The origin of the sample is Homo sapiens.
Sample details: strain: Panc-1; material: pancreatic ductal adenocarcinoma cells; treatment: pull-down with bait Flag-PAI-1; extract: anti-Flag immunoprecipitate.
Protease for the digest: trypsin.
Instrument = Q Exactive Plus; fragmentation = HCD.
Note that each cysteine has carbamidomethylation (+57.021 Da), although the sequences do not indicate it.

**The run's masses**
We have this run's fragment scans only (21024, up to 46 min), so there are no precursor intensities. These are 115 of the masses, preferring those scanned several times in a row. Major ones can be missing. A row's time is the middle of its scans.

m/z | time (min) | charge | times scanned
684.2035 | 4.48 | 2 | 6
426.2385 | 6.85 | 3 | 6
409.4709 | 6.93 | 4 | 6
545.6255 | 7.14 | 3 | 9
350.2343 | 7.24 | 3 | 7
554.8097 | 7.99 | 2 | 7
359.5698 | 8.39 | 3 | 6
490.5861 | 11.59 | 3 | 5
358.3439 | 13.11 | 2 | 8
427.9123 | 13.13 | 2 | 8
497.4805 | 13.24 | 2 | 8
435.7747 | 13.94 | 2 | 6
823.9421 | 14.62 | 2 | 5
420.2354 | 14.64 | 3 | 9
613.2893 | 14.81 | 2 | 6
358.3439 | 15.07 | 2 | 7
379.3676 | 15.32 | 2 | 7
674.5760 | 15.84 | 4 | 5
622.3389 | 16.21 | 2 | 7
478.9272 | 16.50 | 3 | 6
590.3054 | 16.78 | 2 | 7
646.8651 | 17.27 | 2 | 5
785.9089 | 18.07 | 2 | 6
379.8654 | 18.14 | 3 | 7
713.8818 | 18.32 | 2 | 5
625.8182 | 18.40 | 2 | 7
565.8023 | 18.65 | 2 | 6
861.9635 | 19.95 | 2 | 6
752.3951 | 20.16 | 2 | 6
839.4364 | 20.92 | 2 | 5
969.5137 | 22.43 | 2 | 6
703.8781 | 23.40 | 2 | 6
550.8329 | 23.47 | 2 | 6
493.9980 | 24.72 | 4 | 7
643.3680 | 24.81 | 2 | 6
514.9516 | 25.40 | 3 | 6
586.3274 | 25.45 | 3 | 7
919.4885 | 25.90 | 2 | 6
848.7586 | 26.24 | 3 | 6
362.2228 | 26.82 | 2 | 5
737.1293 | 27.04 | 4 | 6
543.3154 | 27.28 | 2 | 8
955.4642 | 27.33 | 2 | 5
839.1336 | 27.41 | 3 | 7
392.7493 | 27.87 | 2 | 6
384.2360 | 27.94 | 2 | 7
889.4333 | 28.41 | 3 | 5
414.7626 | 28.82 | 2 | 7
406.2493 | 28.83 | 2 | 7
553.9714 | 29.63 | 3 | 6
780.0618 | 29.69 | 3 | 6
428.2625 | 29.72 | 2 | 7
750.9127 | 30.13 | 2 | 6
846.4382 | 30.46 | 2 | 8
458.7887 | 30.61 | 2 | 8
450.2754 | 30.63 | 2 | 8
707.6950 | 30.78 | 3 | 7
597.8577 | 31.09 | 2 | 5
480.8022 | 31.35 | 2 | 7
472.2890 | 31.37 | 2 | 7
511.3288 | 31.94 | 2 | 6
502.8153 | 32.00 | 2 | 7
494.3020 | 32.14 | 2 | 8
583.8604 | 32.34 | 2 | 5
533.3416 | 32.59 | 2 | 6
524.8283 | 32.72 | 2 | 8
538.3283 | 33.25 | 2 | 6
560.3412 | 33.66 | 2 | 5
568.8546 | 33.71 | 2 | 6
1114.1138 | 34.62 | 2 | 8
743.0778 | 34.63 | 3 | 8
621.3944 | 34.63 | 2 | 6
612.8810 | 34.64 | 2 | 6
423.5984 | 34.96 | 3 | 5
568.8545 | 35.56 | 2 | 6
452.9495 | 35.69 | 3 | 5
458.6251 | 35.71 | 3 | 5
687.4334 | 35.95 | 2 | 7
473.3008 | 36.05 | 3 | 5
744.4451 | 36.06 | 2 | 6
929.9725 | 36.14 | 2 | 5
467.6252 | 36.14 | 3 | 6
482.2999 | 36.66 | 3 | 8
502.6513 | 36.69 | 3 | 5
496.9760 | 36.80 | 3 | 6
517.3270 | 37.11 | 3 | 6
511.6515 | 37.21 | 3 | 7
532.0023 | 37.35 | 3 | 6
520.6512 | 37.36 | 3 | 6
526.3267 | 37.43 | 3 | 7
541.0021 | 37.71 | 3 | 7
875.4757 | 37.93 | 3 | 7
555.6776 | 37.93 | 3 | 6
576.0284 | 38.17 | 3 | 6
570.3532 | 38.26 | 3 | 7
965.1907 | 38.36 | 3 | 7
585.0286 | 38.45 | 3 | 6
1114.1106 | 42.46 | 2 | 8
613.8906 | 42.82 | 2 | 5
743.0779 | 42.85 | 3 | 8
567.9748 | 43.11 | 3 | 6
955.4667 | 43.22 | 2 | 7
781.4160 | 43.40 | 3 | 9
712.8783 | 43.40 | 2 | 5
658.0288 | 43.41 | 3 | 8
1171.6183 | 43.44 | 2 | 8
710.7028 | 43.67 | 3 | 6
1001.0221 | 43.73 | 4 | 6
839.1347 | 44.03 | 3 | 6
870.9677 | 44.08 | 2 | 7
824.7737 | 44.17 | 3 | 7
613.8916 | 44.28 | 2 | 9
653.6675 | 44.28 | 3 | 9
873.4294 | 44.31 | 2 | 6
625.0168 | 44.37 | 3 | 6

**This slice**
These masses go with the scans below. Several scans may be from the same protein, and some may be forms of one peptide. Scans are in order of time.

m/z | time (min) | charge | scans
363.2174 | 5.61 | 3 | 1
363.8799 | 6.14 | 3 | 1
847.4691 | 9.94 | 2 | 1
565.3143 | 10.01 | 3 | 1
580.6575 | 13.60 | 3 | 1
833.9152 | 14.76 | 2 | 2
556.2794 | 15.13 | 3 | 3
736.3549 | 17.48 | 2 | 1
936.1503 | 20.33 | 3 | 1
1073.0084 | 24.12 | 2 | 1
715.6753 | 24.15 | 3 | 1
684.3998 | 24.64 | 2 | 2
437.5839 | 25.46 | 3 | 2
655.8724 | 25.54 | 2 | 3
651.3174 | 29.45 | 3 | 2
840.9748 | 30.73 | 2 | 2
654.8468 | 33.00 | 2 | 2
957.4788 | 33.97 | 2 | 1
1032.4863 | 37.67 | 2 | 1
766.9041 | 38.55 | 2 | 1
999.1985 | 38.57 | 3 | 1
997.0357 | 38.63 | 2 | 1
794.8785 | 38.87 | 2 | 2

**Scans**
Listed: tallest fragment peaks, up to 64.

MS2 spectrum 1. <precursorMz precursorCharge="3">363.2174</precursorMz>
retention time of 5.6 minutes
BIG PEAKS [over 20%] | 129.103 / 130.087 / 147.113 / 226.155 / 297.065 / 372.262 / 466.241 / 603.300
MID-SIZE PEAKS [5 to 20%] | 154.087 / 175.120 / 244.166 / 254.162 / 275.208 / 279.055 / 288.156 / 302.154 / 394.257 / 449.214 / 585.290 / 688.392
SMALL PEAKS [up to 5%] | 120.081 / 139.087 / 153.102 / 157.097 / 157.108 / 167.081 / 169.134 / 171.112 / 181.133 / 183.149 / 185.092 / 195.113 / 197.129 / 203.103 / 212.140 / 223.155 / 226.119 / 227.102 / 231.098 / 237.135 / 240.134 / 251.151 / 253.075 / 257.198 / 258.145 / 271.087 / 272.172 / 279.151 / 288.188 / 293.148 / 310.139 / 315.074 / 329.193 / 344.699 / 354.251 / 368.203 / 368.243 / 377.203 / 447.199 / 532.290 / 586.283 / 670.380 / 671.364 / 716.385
Candidate peptides:
  RPPDHIPKK - confident
Ions assigned:
147.113: y1
275.208: y2
372.262: y3
254.162: b2
466.241: b4
603.300: b5
302.154: b5²⁺
716.385: b6
129.103: y1-H2O
130.087: y1-NH3
257.198: y2-H2O
354.251: y3-H2O
237.135: b2-NH3
449.214: b4-NH3
585.290: b5-H2O
293.148: b5-H2O²⁺
688.392: a6
310.139: internal PPD
447.199: internal PPDH

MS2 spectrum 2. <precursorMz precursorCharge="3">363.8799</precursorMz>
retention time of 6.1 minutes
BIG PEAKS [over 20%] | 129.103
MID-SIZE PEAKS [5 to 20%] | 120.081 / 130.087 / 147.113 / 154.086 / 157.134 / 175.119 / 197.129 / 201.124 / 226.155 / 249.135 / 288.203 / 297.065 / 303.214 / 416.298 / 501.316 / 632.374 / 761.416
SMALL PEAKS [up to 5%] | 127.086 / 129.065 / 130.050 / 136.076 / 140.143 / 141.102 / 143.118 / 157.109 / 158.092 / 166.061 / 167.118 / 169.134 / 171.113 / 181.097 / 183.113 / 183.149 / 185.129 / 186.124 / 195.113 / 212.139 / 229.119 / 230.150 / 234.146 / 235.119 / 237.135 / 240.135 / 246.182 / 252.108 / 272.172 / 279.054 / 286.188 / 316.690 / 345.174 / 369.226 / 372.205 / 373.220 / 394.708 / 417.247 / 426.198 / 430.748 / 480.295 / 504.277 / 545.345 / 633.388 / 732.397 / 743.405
Candidate peptides:
  TKVESEIRK - confident
Ions assigned:
147.113: y1
303.214: y2
416.298: y3
545.345: y4
632.374: y5
316.690: y5²⁺
761.416: y6
430.748: y7²⁺
230.150: b2
129.103: y1-H2O
130.087: y1-NH3
286.188: y2-NH3
743.405: y6-H2O
372.205: y6-H2O²⁺
212.139: b2-H2O

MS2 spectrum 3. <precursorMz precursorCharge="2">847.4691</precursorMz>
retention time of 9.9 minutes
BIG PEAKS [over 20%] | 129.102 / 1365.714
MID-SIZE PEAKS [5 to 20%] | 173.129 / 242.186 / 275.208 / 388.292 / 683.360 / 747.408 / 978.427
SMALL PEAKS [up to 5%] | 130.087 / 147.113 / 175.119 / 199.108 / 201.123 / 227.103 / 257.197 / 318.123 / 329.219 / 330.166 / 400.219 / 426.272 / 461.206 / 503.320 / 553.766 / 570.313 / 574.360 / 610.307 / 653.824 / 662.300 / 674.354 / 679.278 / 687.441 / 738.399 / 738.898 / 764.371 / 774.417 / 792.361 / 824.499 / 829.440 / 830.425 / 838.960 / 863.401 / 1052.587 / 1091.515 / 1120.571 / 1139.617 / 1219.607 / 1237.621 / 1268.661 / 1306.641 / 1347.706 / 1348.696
Candidate peptides:
  SLKPESGGNHIADLKK - confident
Ions assigned:
147.113: y1
275.208: y2
388.292: y3
503.320: y4
574.360: y5
687.441: y6
824.499: y7
1052.587: y10
1139.617: y11
570.313: y11²⁺
1268.661: y12
1365.714: y13
683.360: y13²⁺
747.408: y14²⁺
201.123: b2
329.219: b3
426.272: b4
1120.571: b11
1306.641: b13
653.824: b13²⁺
774.417: b15²⁺
129.102: y1-H2O
130.087: y1-NH3
257.197: y2-H2O
1347.706: y13-H2O
1348.696: y13-NH3
674.354: y13-H2O²⁺
738.399: y14-H2O²⁺
738.898: y14-NH3²⁺
173.129: a2
838.960: p-NH3²⁺
199.108: internal PE-CO
227.103: internal PE
242.186: internal LK

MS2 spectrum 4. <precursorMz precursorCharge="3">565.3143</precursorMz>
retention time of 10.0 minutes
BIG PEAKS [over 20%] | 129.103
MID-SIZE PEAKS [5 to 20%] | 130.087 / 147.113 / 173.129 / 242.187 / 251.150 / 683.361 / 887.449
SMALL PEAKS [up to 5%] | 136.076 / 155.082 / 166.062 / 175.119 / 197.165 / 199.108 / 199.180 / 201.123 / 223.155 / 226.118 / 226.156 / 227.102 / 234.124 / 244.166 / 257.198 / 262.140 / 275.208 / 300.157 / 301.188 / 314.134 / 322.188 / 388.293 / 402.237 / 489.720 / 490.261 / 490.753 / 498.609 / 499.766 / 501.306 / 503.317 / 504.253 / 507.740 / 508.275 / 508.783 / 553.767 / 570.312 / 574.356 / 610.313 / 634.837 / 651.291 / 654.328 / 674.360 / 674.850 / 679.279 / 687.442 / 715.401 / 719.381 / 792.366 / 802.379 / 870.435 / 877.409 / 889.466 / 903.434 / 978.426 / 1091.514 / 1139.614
The same neutral mass as scan 3, in a different charge state and at about the same time. The peaks in common include that scan's y2, y3, y4, y5, y6, y11, y11²⁺ and y13²⁺.
Candidate peptides:
  SLKPESGGNHIADLKK - confident
Ions assigned:
147.113: y1
275.208: y2
388.293: y3
503.317: y4
574.356: y5
687.442: y6
1139.614: y11
570.312: y11²⁺
634.837: y12²⁺
683.361: y13²⁺
498.609: y14³⁺
201.123: b2
870.435: b9
504.253: b10²⁺
129.103: y1-H2O
130.087: y1-NH3
257.198: y2-H2O
674.360: y13-H2O²⁺
674.850: y13-NH3²⁺
173.129: a2
300.157: internal IAD
314.134: internal PES
322.188: internal HIA

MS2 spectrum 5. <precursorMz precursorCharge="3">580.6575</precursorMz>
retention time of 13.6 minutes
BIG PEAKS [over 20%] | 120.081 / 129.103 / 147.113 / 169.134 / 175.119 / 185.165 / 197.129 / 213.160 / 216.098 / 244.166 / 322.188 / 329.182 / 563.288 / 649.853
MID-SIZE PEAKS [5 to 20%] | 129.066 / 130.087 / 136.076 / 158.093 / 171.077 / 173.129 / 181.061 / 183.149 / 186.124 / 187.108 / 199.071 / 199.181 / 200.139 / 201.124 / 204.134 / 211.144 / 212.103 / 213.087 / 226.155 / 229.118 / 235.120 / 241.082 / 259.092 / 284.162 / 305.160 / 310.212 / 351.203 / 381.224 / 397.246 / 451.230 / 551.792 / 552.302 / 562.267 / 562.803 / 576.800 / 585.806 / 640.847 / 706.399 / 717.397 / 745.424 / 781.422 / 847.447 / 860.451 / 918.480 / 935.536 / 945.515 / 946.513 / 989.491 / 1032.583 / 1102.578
Candidate peptides:
  TNIIPVIEDARHPHK - confident
Ions assigned:
147.113: y1
381.224: y3
745.424: y6
860.451: y7
989.491: y8
1102.578: y9
551.792: y9²⁺
649.853: y11²⁺
706.399: y12²⁺
216.098: b2
329.182: b3
129.103: y1-H2O
130.087: y1-NH3
640.847: y11-H2O²⁺
199.071: b2-NH3
310.212: internal IPV

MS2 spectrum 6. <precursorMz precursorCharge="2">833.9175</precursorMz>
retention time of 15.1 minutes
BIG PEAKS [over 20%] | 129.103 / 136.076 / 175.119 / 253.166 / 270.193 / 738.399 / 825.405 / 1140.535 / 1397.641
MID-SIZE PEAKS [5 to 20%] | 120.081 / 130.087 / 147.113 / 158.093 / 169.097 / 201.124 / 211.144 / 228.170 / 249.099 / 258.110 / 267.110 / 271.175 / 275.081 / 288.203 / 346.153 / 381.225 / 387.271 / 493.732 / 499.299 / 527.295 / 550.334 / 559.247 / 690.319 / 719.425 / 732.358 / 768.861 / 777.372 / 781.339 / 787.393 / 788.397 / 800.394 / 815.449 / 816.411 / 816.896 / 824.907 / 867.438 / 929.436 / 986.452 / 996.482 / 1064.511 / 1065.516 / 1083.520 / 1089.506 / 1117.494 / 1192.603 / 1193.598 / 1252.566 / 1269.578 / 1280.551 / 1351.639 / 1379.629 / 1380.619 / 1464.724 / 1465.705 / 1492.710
Candidate peptides:
  LRQEGSEEGMYVLR - confident
Ions assigned:
175.119: y1
288.203: y2
387.271: y3
550.334: y4
738.399: y6
867.438: y7
996.482: y8
1083.520: y9
1140.535: y10
1269.578: y11
1397.641: y12
777.372: y13²⁺
270.193: b2
527.295: b4
800.394: b7
929.436: b8
986.452: b9
493.732: b9²⁺
1117.494: b10
559.247: b10²⁺
1280.551: b11
1379.629: b12
690.319: b12²⁺
1492.710: b13
158.093: y1-NH3
271.175: y2-NH3
1065.516: y9-H2O
1252.566: y11-NH3
1380.619: y12-NH3
768.861: y13-NH3²⁺
253.166: b2-NH3
381.225: b3-NH3
499.299: a4
1089.506: a10
1351.639: a12
1464.724: a13
824.907: p-H2O²⁺
825.405: p-NH3²⁺
258.110: internal QE
136.076: immonium Y

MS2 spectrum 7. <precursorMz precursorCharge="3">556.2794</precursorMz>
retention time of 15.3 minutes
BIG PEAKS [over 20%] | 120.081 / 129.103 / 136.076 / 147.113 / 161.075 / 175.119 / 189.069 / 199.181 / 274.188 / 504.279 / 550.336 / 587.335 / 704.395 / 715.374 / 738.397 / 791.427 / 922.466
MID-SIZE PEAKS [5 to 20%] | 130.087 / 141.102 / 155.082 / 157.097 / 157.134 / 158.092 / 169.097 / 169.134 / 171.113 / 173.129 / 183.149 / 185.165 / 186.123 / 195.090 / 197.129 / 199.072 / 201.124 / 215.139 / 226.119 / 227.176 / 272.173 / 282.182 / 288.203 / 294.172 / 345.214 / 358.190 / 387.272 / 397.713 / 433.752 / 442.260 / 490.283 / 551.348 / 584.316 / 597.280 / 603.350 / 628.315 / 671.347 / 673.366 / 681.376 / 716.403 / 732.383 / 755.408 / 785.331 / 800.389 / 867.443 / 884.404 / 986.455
Same neutral mass as scan 6, at another charge and at about the same time. Recurring here: that scan's b7, b9, y1, y2, y3, y4, y6 and y7.
Candidate peptides:
  LRQEGSEEGMYVLR - confident
Ions assigned:
175.119: y1
288.203: y2
387.272: y3
550.336: y4
681.376: y5
738.397: y6
867.443: y7
584.316: b5
671.347: b6
800.389: b7
986.455: b9
158.092: y1-NH3
136.076: immonium Y

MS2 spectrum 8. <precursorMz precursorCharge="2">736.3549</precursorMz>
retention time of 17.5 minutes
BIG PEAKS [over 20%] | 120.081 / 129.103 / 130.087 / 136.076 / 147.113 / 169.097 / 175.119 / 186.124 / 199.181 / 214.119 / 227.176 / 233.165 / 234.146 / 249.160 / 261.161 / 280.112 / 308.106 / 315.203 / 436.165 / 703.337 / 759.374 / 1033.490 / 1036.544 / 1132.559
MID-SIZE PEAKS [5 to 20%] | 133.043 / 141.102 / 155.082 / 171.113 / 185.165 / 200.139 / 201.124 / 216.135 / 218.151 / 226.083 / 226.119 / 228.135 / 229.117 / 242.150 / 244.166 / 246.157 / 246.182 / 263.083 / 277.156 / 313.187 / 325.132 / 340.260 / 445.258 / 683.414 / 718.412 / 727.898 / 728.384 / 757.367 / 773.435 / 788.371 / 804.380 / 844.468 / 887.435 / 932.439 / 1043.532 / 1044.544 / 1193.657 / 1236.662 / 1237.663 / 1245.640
Candidate peptides: not identified

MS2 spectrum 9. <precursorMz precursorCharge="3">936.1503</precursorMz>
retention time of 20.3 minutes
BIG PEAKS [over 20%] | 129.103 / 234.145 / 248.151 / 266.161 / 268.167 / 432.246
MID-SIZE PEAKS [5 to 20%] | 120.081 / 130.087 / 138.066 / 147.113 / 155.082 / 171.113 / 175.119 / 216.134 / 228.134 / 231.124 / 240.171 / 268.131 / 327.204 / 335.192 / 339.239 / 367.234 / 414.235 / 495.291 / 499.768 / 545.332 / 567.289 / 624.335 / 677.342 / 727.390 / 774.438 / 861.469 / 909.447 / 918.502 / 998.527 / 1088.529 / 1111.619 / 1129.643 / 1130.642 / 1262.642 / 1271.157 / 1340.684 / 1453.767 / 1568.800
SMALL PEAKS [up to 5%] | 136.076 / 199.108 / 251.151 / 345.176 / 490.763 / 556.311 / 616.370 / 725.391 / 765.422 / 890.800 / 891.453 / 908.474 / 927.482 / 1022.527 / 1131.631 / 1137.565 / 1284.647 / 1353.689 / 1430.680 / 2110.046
Candidate peptides:
  HKPGIVQETTFDLGGDIHSGTALPTSK - confident
Ions assigned:
147.113: y1
234.145: y2
335.192: y3
432.246: y4
545.332: y5
616.370: y6
774.438: y8
861.469: y9
998.527: y10
499.768: y10²⁺
1111.619: y11
556.311: y11²⁺
1340.684: y14
1453.767: y15
727.390: y15²⁺
1568.800: y16
1137.565: y22²⁺
1271.157: y25²⁺
266.161: b2
1353.689: b12
677.342: b12²⁺
129.103: y1-H2O
130.087: y1-NH3
216.134: y2-H2O
414.235: y4-H2O
490.763: y10-H2O²⁺
1262.642: y25-NH3²⁺
248.151: b2-H2O
155.082: internal PG
171.113: internal GI
199.108: internal PT
228.134: internal VQ
251.151: internal IH
268.167: internal PGI
367.234: internal PGIV
495.291: internal PGIVQ
624.335: internal PGIVQE
120.081: immonium F

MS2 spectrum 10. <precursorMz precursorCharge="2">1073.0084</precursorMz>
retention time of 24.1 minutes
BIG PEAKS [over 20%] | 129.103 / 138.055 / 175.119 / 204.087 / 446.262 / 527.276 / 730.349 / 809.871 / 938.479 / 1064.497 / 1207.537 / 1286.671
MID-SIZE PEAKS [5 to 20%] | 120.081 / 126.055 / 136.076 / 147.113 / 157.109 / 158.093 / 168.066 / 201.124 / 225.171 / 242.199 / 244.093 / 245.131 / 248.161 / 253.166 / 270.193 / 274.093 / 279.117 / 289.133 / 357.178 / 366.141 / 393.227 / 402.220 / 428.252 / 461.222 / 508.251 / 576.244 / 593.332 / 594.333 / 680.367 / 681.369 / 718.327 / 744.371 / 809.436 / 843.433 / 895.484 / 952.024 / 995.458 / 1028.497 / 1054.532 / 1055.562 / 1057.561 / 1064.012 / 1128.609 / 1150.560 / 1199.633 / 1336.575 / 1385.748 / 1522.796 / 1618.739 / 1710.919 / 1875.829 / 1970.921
Candidate peptides:
  RLPCPPNCPDEVYQLMR - probable
Ions assigned:
175.119: y1
809.436: y6
938.479: y7
1150.560: y9
1618.739: y13
809.871: y13²⁺
1875.829: y15
270.193: b2
527.276: b4
995.458: b8
1207.537: b10
1336.575: b11
718.327: b12²⁺
157.109: y1-H2O
158.093: y1-NH3
289.133: y2-NH3
402.220: y3-NH3
253.166: b2-NH3
242.199: a2
1064.012: p-H2O²⁺
1064.497: p-NH3²⁺
245.131: internal LM
136.076: immonium Y

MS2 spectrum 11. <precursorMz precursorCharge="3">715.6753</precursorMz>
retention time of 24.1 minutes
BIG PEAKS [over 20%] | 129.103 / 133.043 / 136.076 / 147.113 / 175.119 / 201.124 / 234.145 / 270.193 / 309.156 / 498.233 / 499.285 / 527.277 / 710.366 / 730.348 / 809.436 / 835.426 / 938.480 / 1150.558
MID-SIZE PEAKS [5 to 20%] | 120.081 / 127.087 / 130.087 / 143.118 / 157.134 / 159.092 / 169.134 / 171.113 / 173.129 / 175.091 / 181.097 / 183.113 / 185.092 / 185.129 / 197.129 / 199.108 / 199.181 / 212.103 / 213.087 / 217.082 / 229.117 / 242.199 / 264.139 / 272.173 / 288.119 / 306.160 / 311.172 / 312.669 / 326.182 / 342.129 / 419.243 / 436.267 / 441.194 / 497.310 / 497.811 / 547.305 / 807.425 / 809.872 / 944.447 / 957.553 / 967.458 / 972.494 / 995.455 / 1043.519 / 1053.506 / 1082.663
The same neutral mass as scan 10, at another charge and at about the same time. Shared peaks include that scan's b2, b4, b8, y1, y6, y7, y9 and y13²⁺.
Candidate peptides:
  RLPCPPNCPDEVYQLMR - confident
Ions assigned:
175.119: y1
306.160: y2
419.243: y3
547.305: y4
710.366: y5
809.436: y6
938.480: y7
1053.506: y8
1150.558: y9
809.872: y13²⁺
270.193: b2
527.277: b4
264.139: b4²⁺
312.669: b5²⁺
835.426: b7
995.455: b8
498.233: b8²⁺
127.087: b2-NH3²⁺
242.199: a2
499.285: a4
967.458: a8
185.092: internal PD-CO
201.124: internal EV-CO
212.103: internal PN
213.087: internal PD
229.117: internal EV
309.156: internal PPN
342.129: internal PDE
133.043: immonium C(cam)
136.076: immonium Y

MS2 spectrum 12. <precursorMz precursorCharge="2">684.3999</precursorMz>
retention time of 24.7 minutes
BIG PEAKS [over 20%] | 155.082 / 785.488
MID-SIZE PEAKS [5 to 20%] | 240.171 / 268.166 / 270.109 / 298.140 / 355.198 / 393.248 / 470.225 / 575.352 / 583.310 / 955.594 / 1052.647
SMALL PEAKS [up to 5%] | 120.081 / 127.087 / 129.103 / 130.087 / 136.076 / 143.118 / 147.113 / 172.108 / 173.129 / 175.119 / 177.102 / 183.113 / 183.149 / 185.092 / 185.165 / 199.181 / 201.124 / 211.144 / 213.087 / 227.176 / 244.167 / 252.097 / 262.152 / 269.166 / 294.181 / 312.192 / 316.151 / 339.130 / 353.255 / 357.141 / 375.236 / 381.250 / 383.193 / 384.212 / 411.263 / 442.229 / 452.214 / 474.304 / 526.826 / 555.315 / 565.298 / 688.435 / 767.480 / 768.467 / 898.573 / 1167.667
Candidate peptides:
  LSDPGIPITVLSR - confident
Ions assigned:
175.119: y1
262.152: y2
375.236: y3
474.304: y4
575.352: y5
688.435: y6
785.488: y7
393.248: y7²⁺
898.573: y8
955.594: y9
1052.647: y10
526.826: y10²⁺
1167.667: y11
201.124: b2
316.151: b3
470.225: b5
583.310: b6
767.480: y7-H2O
768.467: y7-NH3
183.113: b2-H2O
298.140: b3-H2O
452.214: b5-H2O
565.298: b6-H2O
173.129: a2
442.229: a5
555.315: a6
127.087: internal PG-CO
155.082: internal PG
183.149: internal IP-CO
185.092: internal DP-CO
211.144: internal IP
213.087: internal DP
268.166: internal PGI
270.109: internal DPG
294.181: internal PIT-H2O
312.192: internal PIT
357.141: internal SDPG
381.250: internal GIPI
383.193: internal DPGI
411.263: internal PITV

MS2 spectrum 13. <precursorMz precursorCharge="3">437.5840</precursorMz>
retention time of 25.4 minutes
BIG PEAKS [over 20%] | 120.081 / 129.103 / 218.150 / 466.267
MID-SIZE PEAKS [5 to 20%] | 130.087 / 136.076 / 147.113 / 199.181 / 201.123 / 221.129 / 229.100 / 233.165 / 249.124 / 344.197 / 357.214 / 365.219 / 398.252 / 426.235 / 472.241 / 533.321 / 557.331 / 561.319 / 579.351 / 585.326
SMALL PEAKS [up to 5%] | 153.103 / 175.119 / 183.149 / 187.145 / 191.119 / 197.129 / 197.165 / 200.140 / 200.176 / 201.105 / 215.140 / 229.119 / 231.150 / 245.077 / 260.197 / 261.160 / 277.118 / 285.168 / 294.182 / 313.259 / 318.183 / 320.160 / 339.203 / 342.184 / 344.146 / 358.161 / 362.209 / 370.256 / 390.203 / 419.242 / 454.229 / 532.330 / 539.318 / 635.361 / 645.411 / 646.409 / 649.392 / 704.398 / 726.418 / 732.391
Candidate peptides:
  KVEDLFLTFAK - confident
Ions assigned:
147.113: y1
218.150: y2
365.219: y3
466.267: y4
579.351: y5
726.418: y6
357.214: b3
472.241: b4
585.326: b5
732.391: b6
129.103: y1-H2O
130.087: y1-NH3
200.140: y2-H2O
201.123: y2-NH3
339.203: b3-H2O
454.229: b4-H2O
200.176: a2
557.331: a5
704.398: a6
187.145: internal LT-CO
197.129: internal LT-H2O
215.140: internal LT
221.129: internal TF-CO
229.119: internal VE
233.165: internal LF-CO
245.077: internal ED
249.124: internal TF
261.160: internal LF
320.160: internal TFA
344.146: internal VED
344.197: internal FLT-H2O
358.161: internal EDL
362.209: internal FLT
120.081: immonium F

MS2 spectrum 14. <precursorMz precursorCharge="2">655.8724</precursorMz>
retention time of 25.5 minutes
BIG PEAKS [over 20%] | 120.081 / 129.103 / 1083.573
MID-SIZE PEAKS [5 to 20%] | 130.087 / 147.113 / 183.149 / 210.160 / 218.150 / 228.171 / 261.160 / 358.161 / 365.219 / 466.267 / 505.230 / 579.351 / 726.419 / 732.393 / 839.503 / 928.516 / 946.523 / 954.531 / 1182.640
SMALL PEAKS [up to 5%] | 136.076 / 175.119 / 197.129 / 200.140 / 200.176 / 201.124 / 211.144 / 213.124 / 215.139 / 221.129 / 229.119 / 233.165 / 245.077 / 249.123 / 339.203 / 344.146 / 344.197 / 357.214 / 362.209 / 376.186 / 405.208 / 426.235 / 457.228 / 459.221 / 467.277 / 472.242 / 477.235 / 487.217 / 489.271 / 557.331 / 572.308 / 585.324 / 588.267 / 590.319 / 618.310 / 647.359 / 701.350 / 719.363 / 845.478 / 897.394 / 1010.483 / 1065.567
The same neutral mass as scan 13, at another charge and at about the same time. Recurring here: scan 13's b5, b6, y1, y2, y3, y4, y5 and y6.
Candidate peptides:
  KVEDLFLTFAK - confident
Ions assigned:
147.113: y1
218.150: y2
365.219: y3
466.267: y4
579.351: y5
726.419: y6
839.503: y7
954.531: y8
1083.573: y9
1182.640: y10
228.171: b2
357.214: b3
472.242: b4
585.324: b5
732.393: b6
845.478: b7
946.523: b8
129.103: y1-H2O
130.087: y1-NH3
200.140: y2-H2O
201.124: y2-NH3
1065.567: y9-H2O
210.160: b2-H2O
211.144: b2-NH3
339.203: b3-H2O
928.516: b8-H2O
200.176: a2
557.331: a5
647.359: p-NH3²⁺
197.129: internal LT-H2O
215.139: internal LT
221.129: internal TF-CO
229.119: internal VE
233.165: internal LF-CO
245.077: internal ED
249.123: internal TF
261.160: internal LF
344.146: internal VED
344.197: internal FLT-H2O
358.161: internal EDL
362.209: internal FLT
376.186: internal DLF
457.228: internal VEDL
489.271: internal DLFL
505.230: internal EDLF
120.081: immonium F

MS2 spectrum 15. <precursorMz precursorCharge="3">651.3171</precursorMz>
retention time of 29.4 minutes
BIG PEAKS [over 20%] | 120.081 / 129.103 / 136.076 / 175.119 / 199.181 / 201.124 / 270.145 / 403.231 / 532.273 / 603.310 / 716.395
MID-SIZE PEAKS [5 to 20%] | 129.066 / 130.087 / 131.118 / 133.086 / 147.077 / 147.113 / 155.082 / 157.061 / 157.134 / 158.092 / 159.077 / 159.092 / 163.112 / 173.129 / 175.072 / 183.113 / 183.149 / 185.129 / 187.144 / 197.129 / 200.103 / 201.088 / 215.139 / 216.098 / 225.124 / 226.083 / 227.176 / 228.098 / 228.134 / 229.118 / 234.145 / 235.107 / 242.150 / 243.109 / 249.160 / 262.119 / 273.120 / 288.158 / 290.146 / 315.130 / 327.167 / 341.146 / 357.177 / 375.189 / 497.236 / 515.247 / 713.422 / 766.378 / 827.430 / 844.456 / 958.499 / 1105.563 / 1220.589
Candidate peptides:
  SSLSSAQADFNQLAELDR - confident
Ions assigned:
175.119: y1
290.146: y2
403.231: y3
532.273: y4
603.310: y5
716.395: y6
844.456: y7
958.499: y8
1105.563: y9
1220.589: y10
175.072: b2
288.158: b3
375.189: b4
158.092: y1-NH3
273.120: y2-NH3
827.430: y7-NH3
157.061: b2-H2O
270.145: b3-H2O
357.177: b4-H2O
515.247: b6-H2O
147.077: a2
157.134: internal LA-CO
159.077: internal SA
173.129: internal SL-CO
183.113: internal SL-H2O
185.129: internal LA
200.103: internal AQ
201.088: internal AE
201.124: internal SL
229.118: internal LD
242.150: internal QL
243.109: internal NQ
262.119: internal FN
315.130: internal QAD
120.081: immonium F

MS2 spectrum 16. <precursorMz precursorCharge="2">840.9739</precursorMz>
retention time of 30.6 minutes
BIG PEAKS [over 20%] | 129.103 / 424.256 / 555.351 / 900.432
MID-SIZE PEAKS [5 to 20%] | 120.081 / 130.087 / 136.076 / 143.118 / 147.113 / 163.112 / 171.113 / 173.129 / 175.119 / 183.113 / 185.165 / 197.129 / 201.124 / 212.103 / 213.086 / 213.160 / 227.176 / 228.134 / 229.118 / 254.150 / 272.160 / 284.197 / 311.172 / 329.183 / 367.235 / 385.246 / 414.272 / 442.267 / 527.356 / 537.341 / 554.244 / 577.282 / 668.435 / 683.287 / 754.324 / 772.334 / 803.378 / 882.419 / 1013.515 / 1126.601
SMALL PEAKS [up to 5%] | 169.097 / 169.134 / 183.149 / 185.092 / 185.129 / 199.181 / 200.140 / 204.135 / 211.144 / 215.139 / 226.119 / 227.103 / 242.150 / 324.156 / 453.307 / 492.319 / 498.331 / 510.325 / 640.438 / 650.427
Candidate peptides: none found

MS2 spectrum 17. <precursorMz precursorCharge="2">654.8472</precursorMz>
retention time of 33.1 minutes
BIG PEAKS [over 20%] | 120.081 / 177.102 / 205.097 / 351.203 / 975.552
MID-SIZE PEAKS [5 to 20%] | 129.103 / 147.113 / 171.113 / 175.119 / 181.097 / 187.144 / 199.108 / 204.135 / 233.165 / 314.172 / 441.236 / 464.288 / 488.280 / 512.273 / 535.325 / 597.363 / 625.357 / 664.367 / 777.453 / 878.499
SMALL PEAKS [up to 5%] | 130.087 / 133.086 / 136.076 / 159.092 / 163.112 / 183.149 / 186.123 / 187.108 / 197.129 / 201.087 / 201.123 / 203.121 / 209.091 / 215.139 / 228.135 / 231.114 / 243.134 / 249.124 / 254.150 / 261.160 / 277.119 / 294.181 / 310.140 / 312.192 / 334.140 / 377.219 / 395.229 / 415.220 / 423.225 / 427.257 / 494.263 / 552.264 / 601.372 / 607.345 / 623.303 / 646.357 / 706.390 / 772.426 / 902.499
Candidate peptides:
  GFEPTLEALFGK - confident
Ions assigned:
147.113: y1
204.135: y2
351.203: y3
464.288: y4
535.325: y5
664.367: y6
777.453: y7
878.499: y8
975.552: y9
488.280: y9²⁺
205.097: b2
334.140: b3
129.103: y1-H2O
130.087: y1-NH3
186.123: y2-H2O
187.108: y2-NH3
646.357: y6-H2O
177.102: a2
171.113: internal PT-CO
181.097: internal PT-H2O
187.144: internal TL-CO
197.129: internal TL-H2O
199.108: internal PT
201.087: internal EA
215.139: internal TL
233.165: internal LF-CO
243.134: internal LE
249.124: internal FE-CO
261.160: internal LF
277.119: internal FE
294.181: internal PTL-H2O
312.192: internal PTL
314.172: internal LEA
415.220: internal TLEA
427.257: internal LEAL
441.236: internal EPTL
512.273: internal PTLEA
625.357: internal PTLEAL
120.081: immonium F

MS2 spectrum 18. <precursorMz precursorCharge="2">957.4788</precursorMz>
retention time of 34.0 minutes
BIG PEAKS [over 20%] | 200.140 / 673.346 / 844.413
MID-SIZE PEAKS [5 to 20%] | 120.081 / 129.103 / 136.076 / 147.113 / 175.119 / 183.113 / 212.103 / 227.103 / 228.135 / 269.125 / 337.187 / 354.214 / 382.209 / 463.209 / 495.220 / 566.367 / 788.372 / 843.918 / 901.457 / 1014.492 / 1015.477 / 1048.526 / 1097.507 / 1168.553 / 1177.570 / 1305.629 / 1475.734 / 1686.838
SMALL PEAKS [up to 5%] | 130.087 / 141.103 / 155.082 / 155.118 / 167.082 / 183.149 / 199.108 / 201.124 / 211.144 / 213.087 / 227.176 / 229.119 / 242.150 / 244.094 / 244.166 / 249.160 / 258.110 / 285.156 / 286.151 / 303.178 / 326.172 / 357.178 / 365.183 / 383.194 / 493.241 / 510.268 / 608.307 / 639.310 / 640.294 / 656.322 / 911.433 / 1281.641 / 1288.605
Candidate peptides:
  NIPNGLQEFLDPLCQR - confident
Ions assigned:
175.119: y1
303.178: y2
463.209: y3
673.346: y5
788.372: y6
901.457: y7
1048.526: y8
1177.570: y9
1305.629: y10
1475.734: y12
1686.838: y14
843.918: y14²⁺
228.135: b2
286.151: y2-NH3
656.322: y5-NH3
1288.605: y10-NH3
200.140: a2
183.149: internal IP-CO
201.124: internal LD-CO
211.144: internal IP
212.103: internal PN
213.087: internal DP
229.119: internal LD
242.150: internal LQ
258.110: internal QE
269.125: internal PNG
285.156: internal NGL
326.172: internal LDP
382.209: internal IPNG
510.268: internal PNGLQ
639.310: internal PNGLQE
120.081: immonium F

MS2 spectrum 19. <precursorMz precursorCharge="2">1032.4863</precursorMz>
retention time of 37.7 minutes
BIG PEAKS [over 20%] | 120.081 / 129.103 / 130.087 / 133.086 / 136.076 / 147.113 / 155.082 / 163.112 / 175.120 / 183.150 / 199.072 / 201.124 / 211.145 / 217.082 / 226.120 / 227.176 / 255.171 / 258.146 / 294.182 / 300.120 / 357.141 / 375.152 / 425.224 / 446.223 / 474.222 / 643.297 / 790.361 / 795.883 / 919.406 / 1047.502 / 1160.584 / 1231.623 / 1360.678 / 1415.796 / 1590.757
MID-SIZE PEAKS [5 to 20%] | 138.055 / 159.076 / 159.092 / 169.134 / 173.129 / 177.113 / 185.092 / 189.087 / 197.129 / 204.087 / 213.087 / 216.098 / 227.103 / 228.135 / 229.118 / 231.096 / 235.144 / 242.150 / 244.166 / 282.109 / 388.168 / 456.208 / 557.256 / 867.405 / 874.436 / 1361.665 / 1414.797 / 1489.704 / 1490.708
Candidate peptides:
  N(deam)TTGVTEEALKEFSMMFK - confident
Ions assigned:
147.113: y1
294.182: y2
425.224: y3
643.297: y5
790.361: y6
919.406: y7
1047.502: y8
1160.584: y9
1231.623: y10
1360.678: y11
1489.704: y12
1590.757: y13
795.883: y13²⁺
217.082: b2
375.152: b4
474.222: b5
129.103: y1-H2O
130.087: y1-NH3
199.072: b2-H2O
300.120: b3-H2O
357.141: b4-H2O
456.208: b5-H2O
557.256: b6-H2O
1490.708: b14-H2O
189.087: a2
446.223: a5
159.076: internal TG
173.129: internal VT-CO
201.124: internal VT
213.087: internal TE-H2O
231.096: internal TE
258.146: internal KE
120.081: immonium F

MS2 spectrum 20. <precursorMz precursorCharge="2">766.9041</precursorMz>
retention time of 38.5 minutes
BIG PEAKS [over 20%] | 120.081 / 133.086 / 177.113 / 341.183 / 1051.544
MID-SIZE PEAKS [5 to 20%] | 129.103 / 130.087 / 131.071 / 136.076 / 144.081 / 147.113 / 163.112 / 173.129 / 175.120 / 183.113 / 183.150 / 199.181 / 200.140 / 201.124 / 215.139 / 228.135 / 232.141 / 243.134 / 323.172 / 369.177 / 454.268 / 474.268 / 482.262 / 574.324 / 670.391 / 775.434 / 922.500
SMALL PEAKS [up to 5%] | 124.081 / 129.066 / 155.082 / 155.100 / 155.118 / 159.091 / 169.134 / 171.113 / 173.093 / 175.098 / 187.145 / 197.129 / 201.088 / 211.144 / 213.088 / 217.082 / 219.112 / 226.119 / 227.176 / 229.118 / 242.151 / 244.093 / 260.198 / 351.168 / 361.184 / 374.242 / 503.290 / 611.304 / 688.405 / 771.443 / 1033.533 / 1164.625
Candidate peptides:
  (pyro)-QGSLIEFSTILEGR - confident
Ions assigned:
175.120: y1
232.141: y2
361.184: y3
474.268: y4
688.405: y6
775.434: y7
922.500: y8
1051.544: y9
1164.625: y10
369.177: b4
482.262: b5
611.304: b6
670.391: y6-H2O
1033.533: y9-H2O
351.168: b4-H2O
341.183: a4
454.268: a5
503.290: internal LIEF
120.081: immonium F

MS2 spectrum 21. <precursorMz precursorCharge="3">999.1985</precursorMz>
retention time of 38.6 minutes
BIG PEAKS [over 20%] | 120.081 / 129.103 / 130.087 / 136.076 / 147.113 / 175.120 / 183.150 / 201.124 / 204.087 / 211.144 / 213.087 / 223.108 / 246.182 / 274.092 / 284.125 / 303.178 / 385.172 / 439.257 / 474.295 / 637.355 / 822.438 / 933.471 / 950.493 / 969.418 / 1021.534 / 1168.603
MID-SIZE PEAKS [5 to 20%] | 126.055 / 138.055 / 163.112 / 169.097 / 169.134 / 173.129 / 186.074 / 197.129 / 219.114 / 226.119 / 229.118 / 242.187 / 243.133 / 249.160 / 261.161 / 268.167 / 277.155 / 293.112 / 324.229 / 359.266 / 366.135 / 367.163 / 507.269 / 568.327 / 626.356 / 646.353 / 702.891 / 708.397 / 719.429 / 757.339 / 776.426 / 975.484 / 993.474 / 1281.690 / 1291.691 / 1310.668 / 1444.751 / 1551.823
Candidate peptides:
  KIPDATPLLDASSLEYLFAQGQYDLVK - confident
Ions assigned:
147.113: y1
246.182: y2
359.266: y3
474.295: y4
637.355: y5
822.438: y7
950.493: y8
1021.534: y9
1168.603: y10
1281.690: y11
1444.751: y12
242.187: b2
626.356: b6
568.327: b11²⁺
1551.823: b15
776.426: b15²⁺
129.103: y1-H2O
130.087: y1-NH3
933.471: y8-NH3
1291.691: b13-H2O
646.353: b13-H2O²⁺
702.891: b14-H2O²⁺
173.129: internal SL-CO
183.150: internal IP-CO
201.124: internal SL
211.144: internal IP
213.087: internal PD
219.114: internal FA
229.118: internal LD
243.133: internal LE
249.160: internal YL-CO
261.161: internal LF
277.155: internal YL
284.125: internal PDA
293.112: internal EY
324.229: internal PLL
385.172: internal PDAT
439.257: internal PLLD
120.081: immonium F
136.076: immonium Y

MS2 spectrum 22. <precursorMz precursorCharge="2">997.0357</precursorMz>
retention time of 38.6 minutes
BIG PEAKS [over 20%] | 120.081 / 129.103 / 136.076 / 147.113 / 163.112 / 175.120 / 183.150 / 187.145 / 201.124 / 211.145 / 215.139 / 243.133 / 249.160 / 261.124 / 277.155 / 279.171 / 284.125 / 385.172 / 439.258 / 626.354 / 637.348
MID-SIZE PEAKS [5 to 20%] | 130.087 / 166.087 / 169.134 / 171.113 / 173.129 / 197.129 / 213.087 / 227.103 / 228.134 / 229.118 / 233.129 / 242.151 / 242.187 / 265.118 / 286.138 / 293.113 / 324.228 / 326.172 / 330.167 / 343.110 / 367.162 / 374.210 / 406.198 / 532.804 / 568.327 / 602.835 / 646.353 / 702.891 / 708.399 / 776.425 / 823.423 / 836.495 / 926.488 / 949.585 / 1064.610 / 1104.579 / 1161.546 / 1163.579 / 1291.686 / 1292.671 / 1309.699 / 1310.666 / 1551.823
Relative to scan 21, this peptide measures about 1002.52 Da lighter. The peaks in common include scan 21's b2, b6, b11²⁺, b15 and b15²⁺. Moved by the same mass: scan 21's y10 to 166.087 (y1 here), y11 to 279.171 (y2 here).
Candidate peptides:
  KIPDATPLLDASSLEYLF - confident
Ions assigned:
166.087: y1
279.171: y2
242.187: b2
626.354: b6
836.495: b8
949.585: b9
1064.610: b10
532.804: b10²⁺
568.327: b11²⁺
1309.699: b13
1551.823: b15
776.425: b15²⁺
602.835: b12-H2O²⁺
1291.686: b13-H2O
1292.671: b13-NH3
646.353: b13-H2O²⁺
702.891: b14-H2O²⁺
284.125: internal PDA
324.228: internal PLL
326.172: internal IPD
330.167: internal SLE
385.172: internal PDAT
406.198: internal LEY
439.258: internal PLLD
120.081: immonium F
136.076: immonium Y

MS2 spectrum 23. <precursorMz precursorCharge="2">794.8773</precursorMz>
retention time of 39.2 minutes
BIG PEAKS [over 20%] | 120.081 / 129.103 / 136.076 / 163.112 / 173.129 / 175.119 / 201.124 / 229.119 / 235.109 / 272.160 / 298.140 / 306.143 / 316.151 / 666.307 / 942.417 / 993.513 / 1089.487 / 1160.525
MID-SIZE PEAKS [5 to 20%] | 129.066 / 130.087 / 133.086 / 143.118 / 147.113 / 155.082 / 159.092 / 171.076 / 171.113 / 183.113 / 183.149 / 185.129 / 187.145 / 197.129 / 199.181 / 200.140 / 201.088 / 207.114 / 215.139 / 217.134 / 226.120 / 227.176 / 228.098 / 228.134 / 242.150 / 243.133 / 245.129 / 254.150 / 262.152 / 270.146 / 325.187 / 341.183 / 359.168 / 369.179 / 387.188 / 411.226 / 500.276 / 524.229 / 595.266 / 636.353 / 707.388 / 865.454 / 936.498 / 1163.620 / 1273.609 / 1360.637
Candidate peptides:
  DISLAFFEAASMMR - confident
Ions assigned:
175.119: y1
524.229: y4
595.266: y5
666.307: y6
942.417: y8
1089.487: y9
1160.525: y10
1273.609: y11
1360.637: y12
229.119: b2
316.151: b3
500.276: b5
298.140: b3-H2O
411.226: b4-H2O
201.124: a2
185.129: internal LA
201.088: internal EA
254.150: internal SLA-H2O
272.160: internal SLA
120.081: immonium F

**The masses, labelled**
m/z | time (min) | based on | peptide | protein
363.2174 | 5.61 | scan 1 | RPPDHIPKK | AFDN
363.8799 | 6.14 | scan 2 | TKVESEIRK | GOLGB1
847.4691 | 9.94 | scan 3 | SLKPESGGNHIADLKK | JAK1
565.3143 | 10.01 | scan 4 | SLKPESGGNHIADLKK | JAK1
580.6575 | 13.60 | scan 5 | TNIIPVIEDARHPHK | FBL
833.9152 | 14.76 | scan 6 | LRQEGSEEGMYVLR | JAK1
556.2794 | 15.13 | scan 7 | LRQEGSEEGMYVLR | JAK1
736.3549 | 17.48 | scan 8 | unknown | -
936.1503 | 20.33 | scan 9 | HKPGIVQETTFDLGGDIHSGTALPTSK | AFDN
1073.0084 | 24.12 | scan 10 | RLPCPPNCPDEVYQLMR | JAK1
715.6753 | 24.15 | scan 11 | RLPCPPNCPDEVYQLMR | JAK1
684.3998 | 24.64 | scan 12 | LSDPGIPITVLSR | JAK1
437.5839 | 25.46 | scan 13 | KVEDLFLTFAK | SPTAN1
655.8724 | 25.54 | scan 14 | KVEDLFLTFAK | SPTAN1
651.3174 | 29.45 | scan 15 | SSLSSAQADFNQLAELDR | SPTAN1
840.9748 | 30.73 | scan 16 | unknown | -
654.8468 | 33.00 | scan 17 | GFEPTLEALFGK | APOB
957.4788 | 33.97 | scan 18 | NIPNGLQEFLDPLCQR | AFDN
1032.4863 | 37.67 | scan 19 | N(deam)TTGVTEEALKEFSMMFK | SPTAN1
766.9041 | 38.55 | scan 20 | (pyro)-QGSLIEFSTILEGR | WFS1
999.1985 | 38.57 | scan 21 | KIPDATPLLDASSLEYLFAQGQYDLVK | JAK1
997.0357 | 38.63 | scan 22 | KIPDATPLLDASSLEYLF | JAK1
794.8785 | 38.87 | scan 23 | DISLAFFEAASMMR | JAK1

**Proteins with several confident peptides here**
- Scans 1, 9 and 18: 3 peptides of Afadin (AFDN, P55196). These scans cover residues 346-354, 524-550 and 947-962 of its 1824 residues.
- Scans 3, 4, 6, 7, 10, 11, 12, 21, 22 and 23: 7 peptides of Tyrosine-protein kinase JAK1 (JAK1, P23458). These scans cover residues 142-168, 453-466, 630-643, 737-749, 909-924 and 1113-1129 of its 1154 residues.
- Scans 13, 14, 15 and 19: 3 peptides of Spectrin alpha chain, non-erythrocytic 1 (SPTAN1, Q13813). These scans cover residues 2088-2098, 2138-2155 and 2316-2333 of its 2472 residues.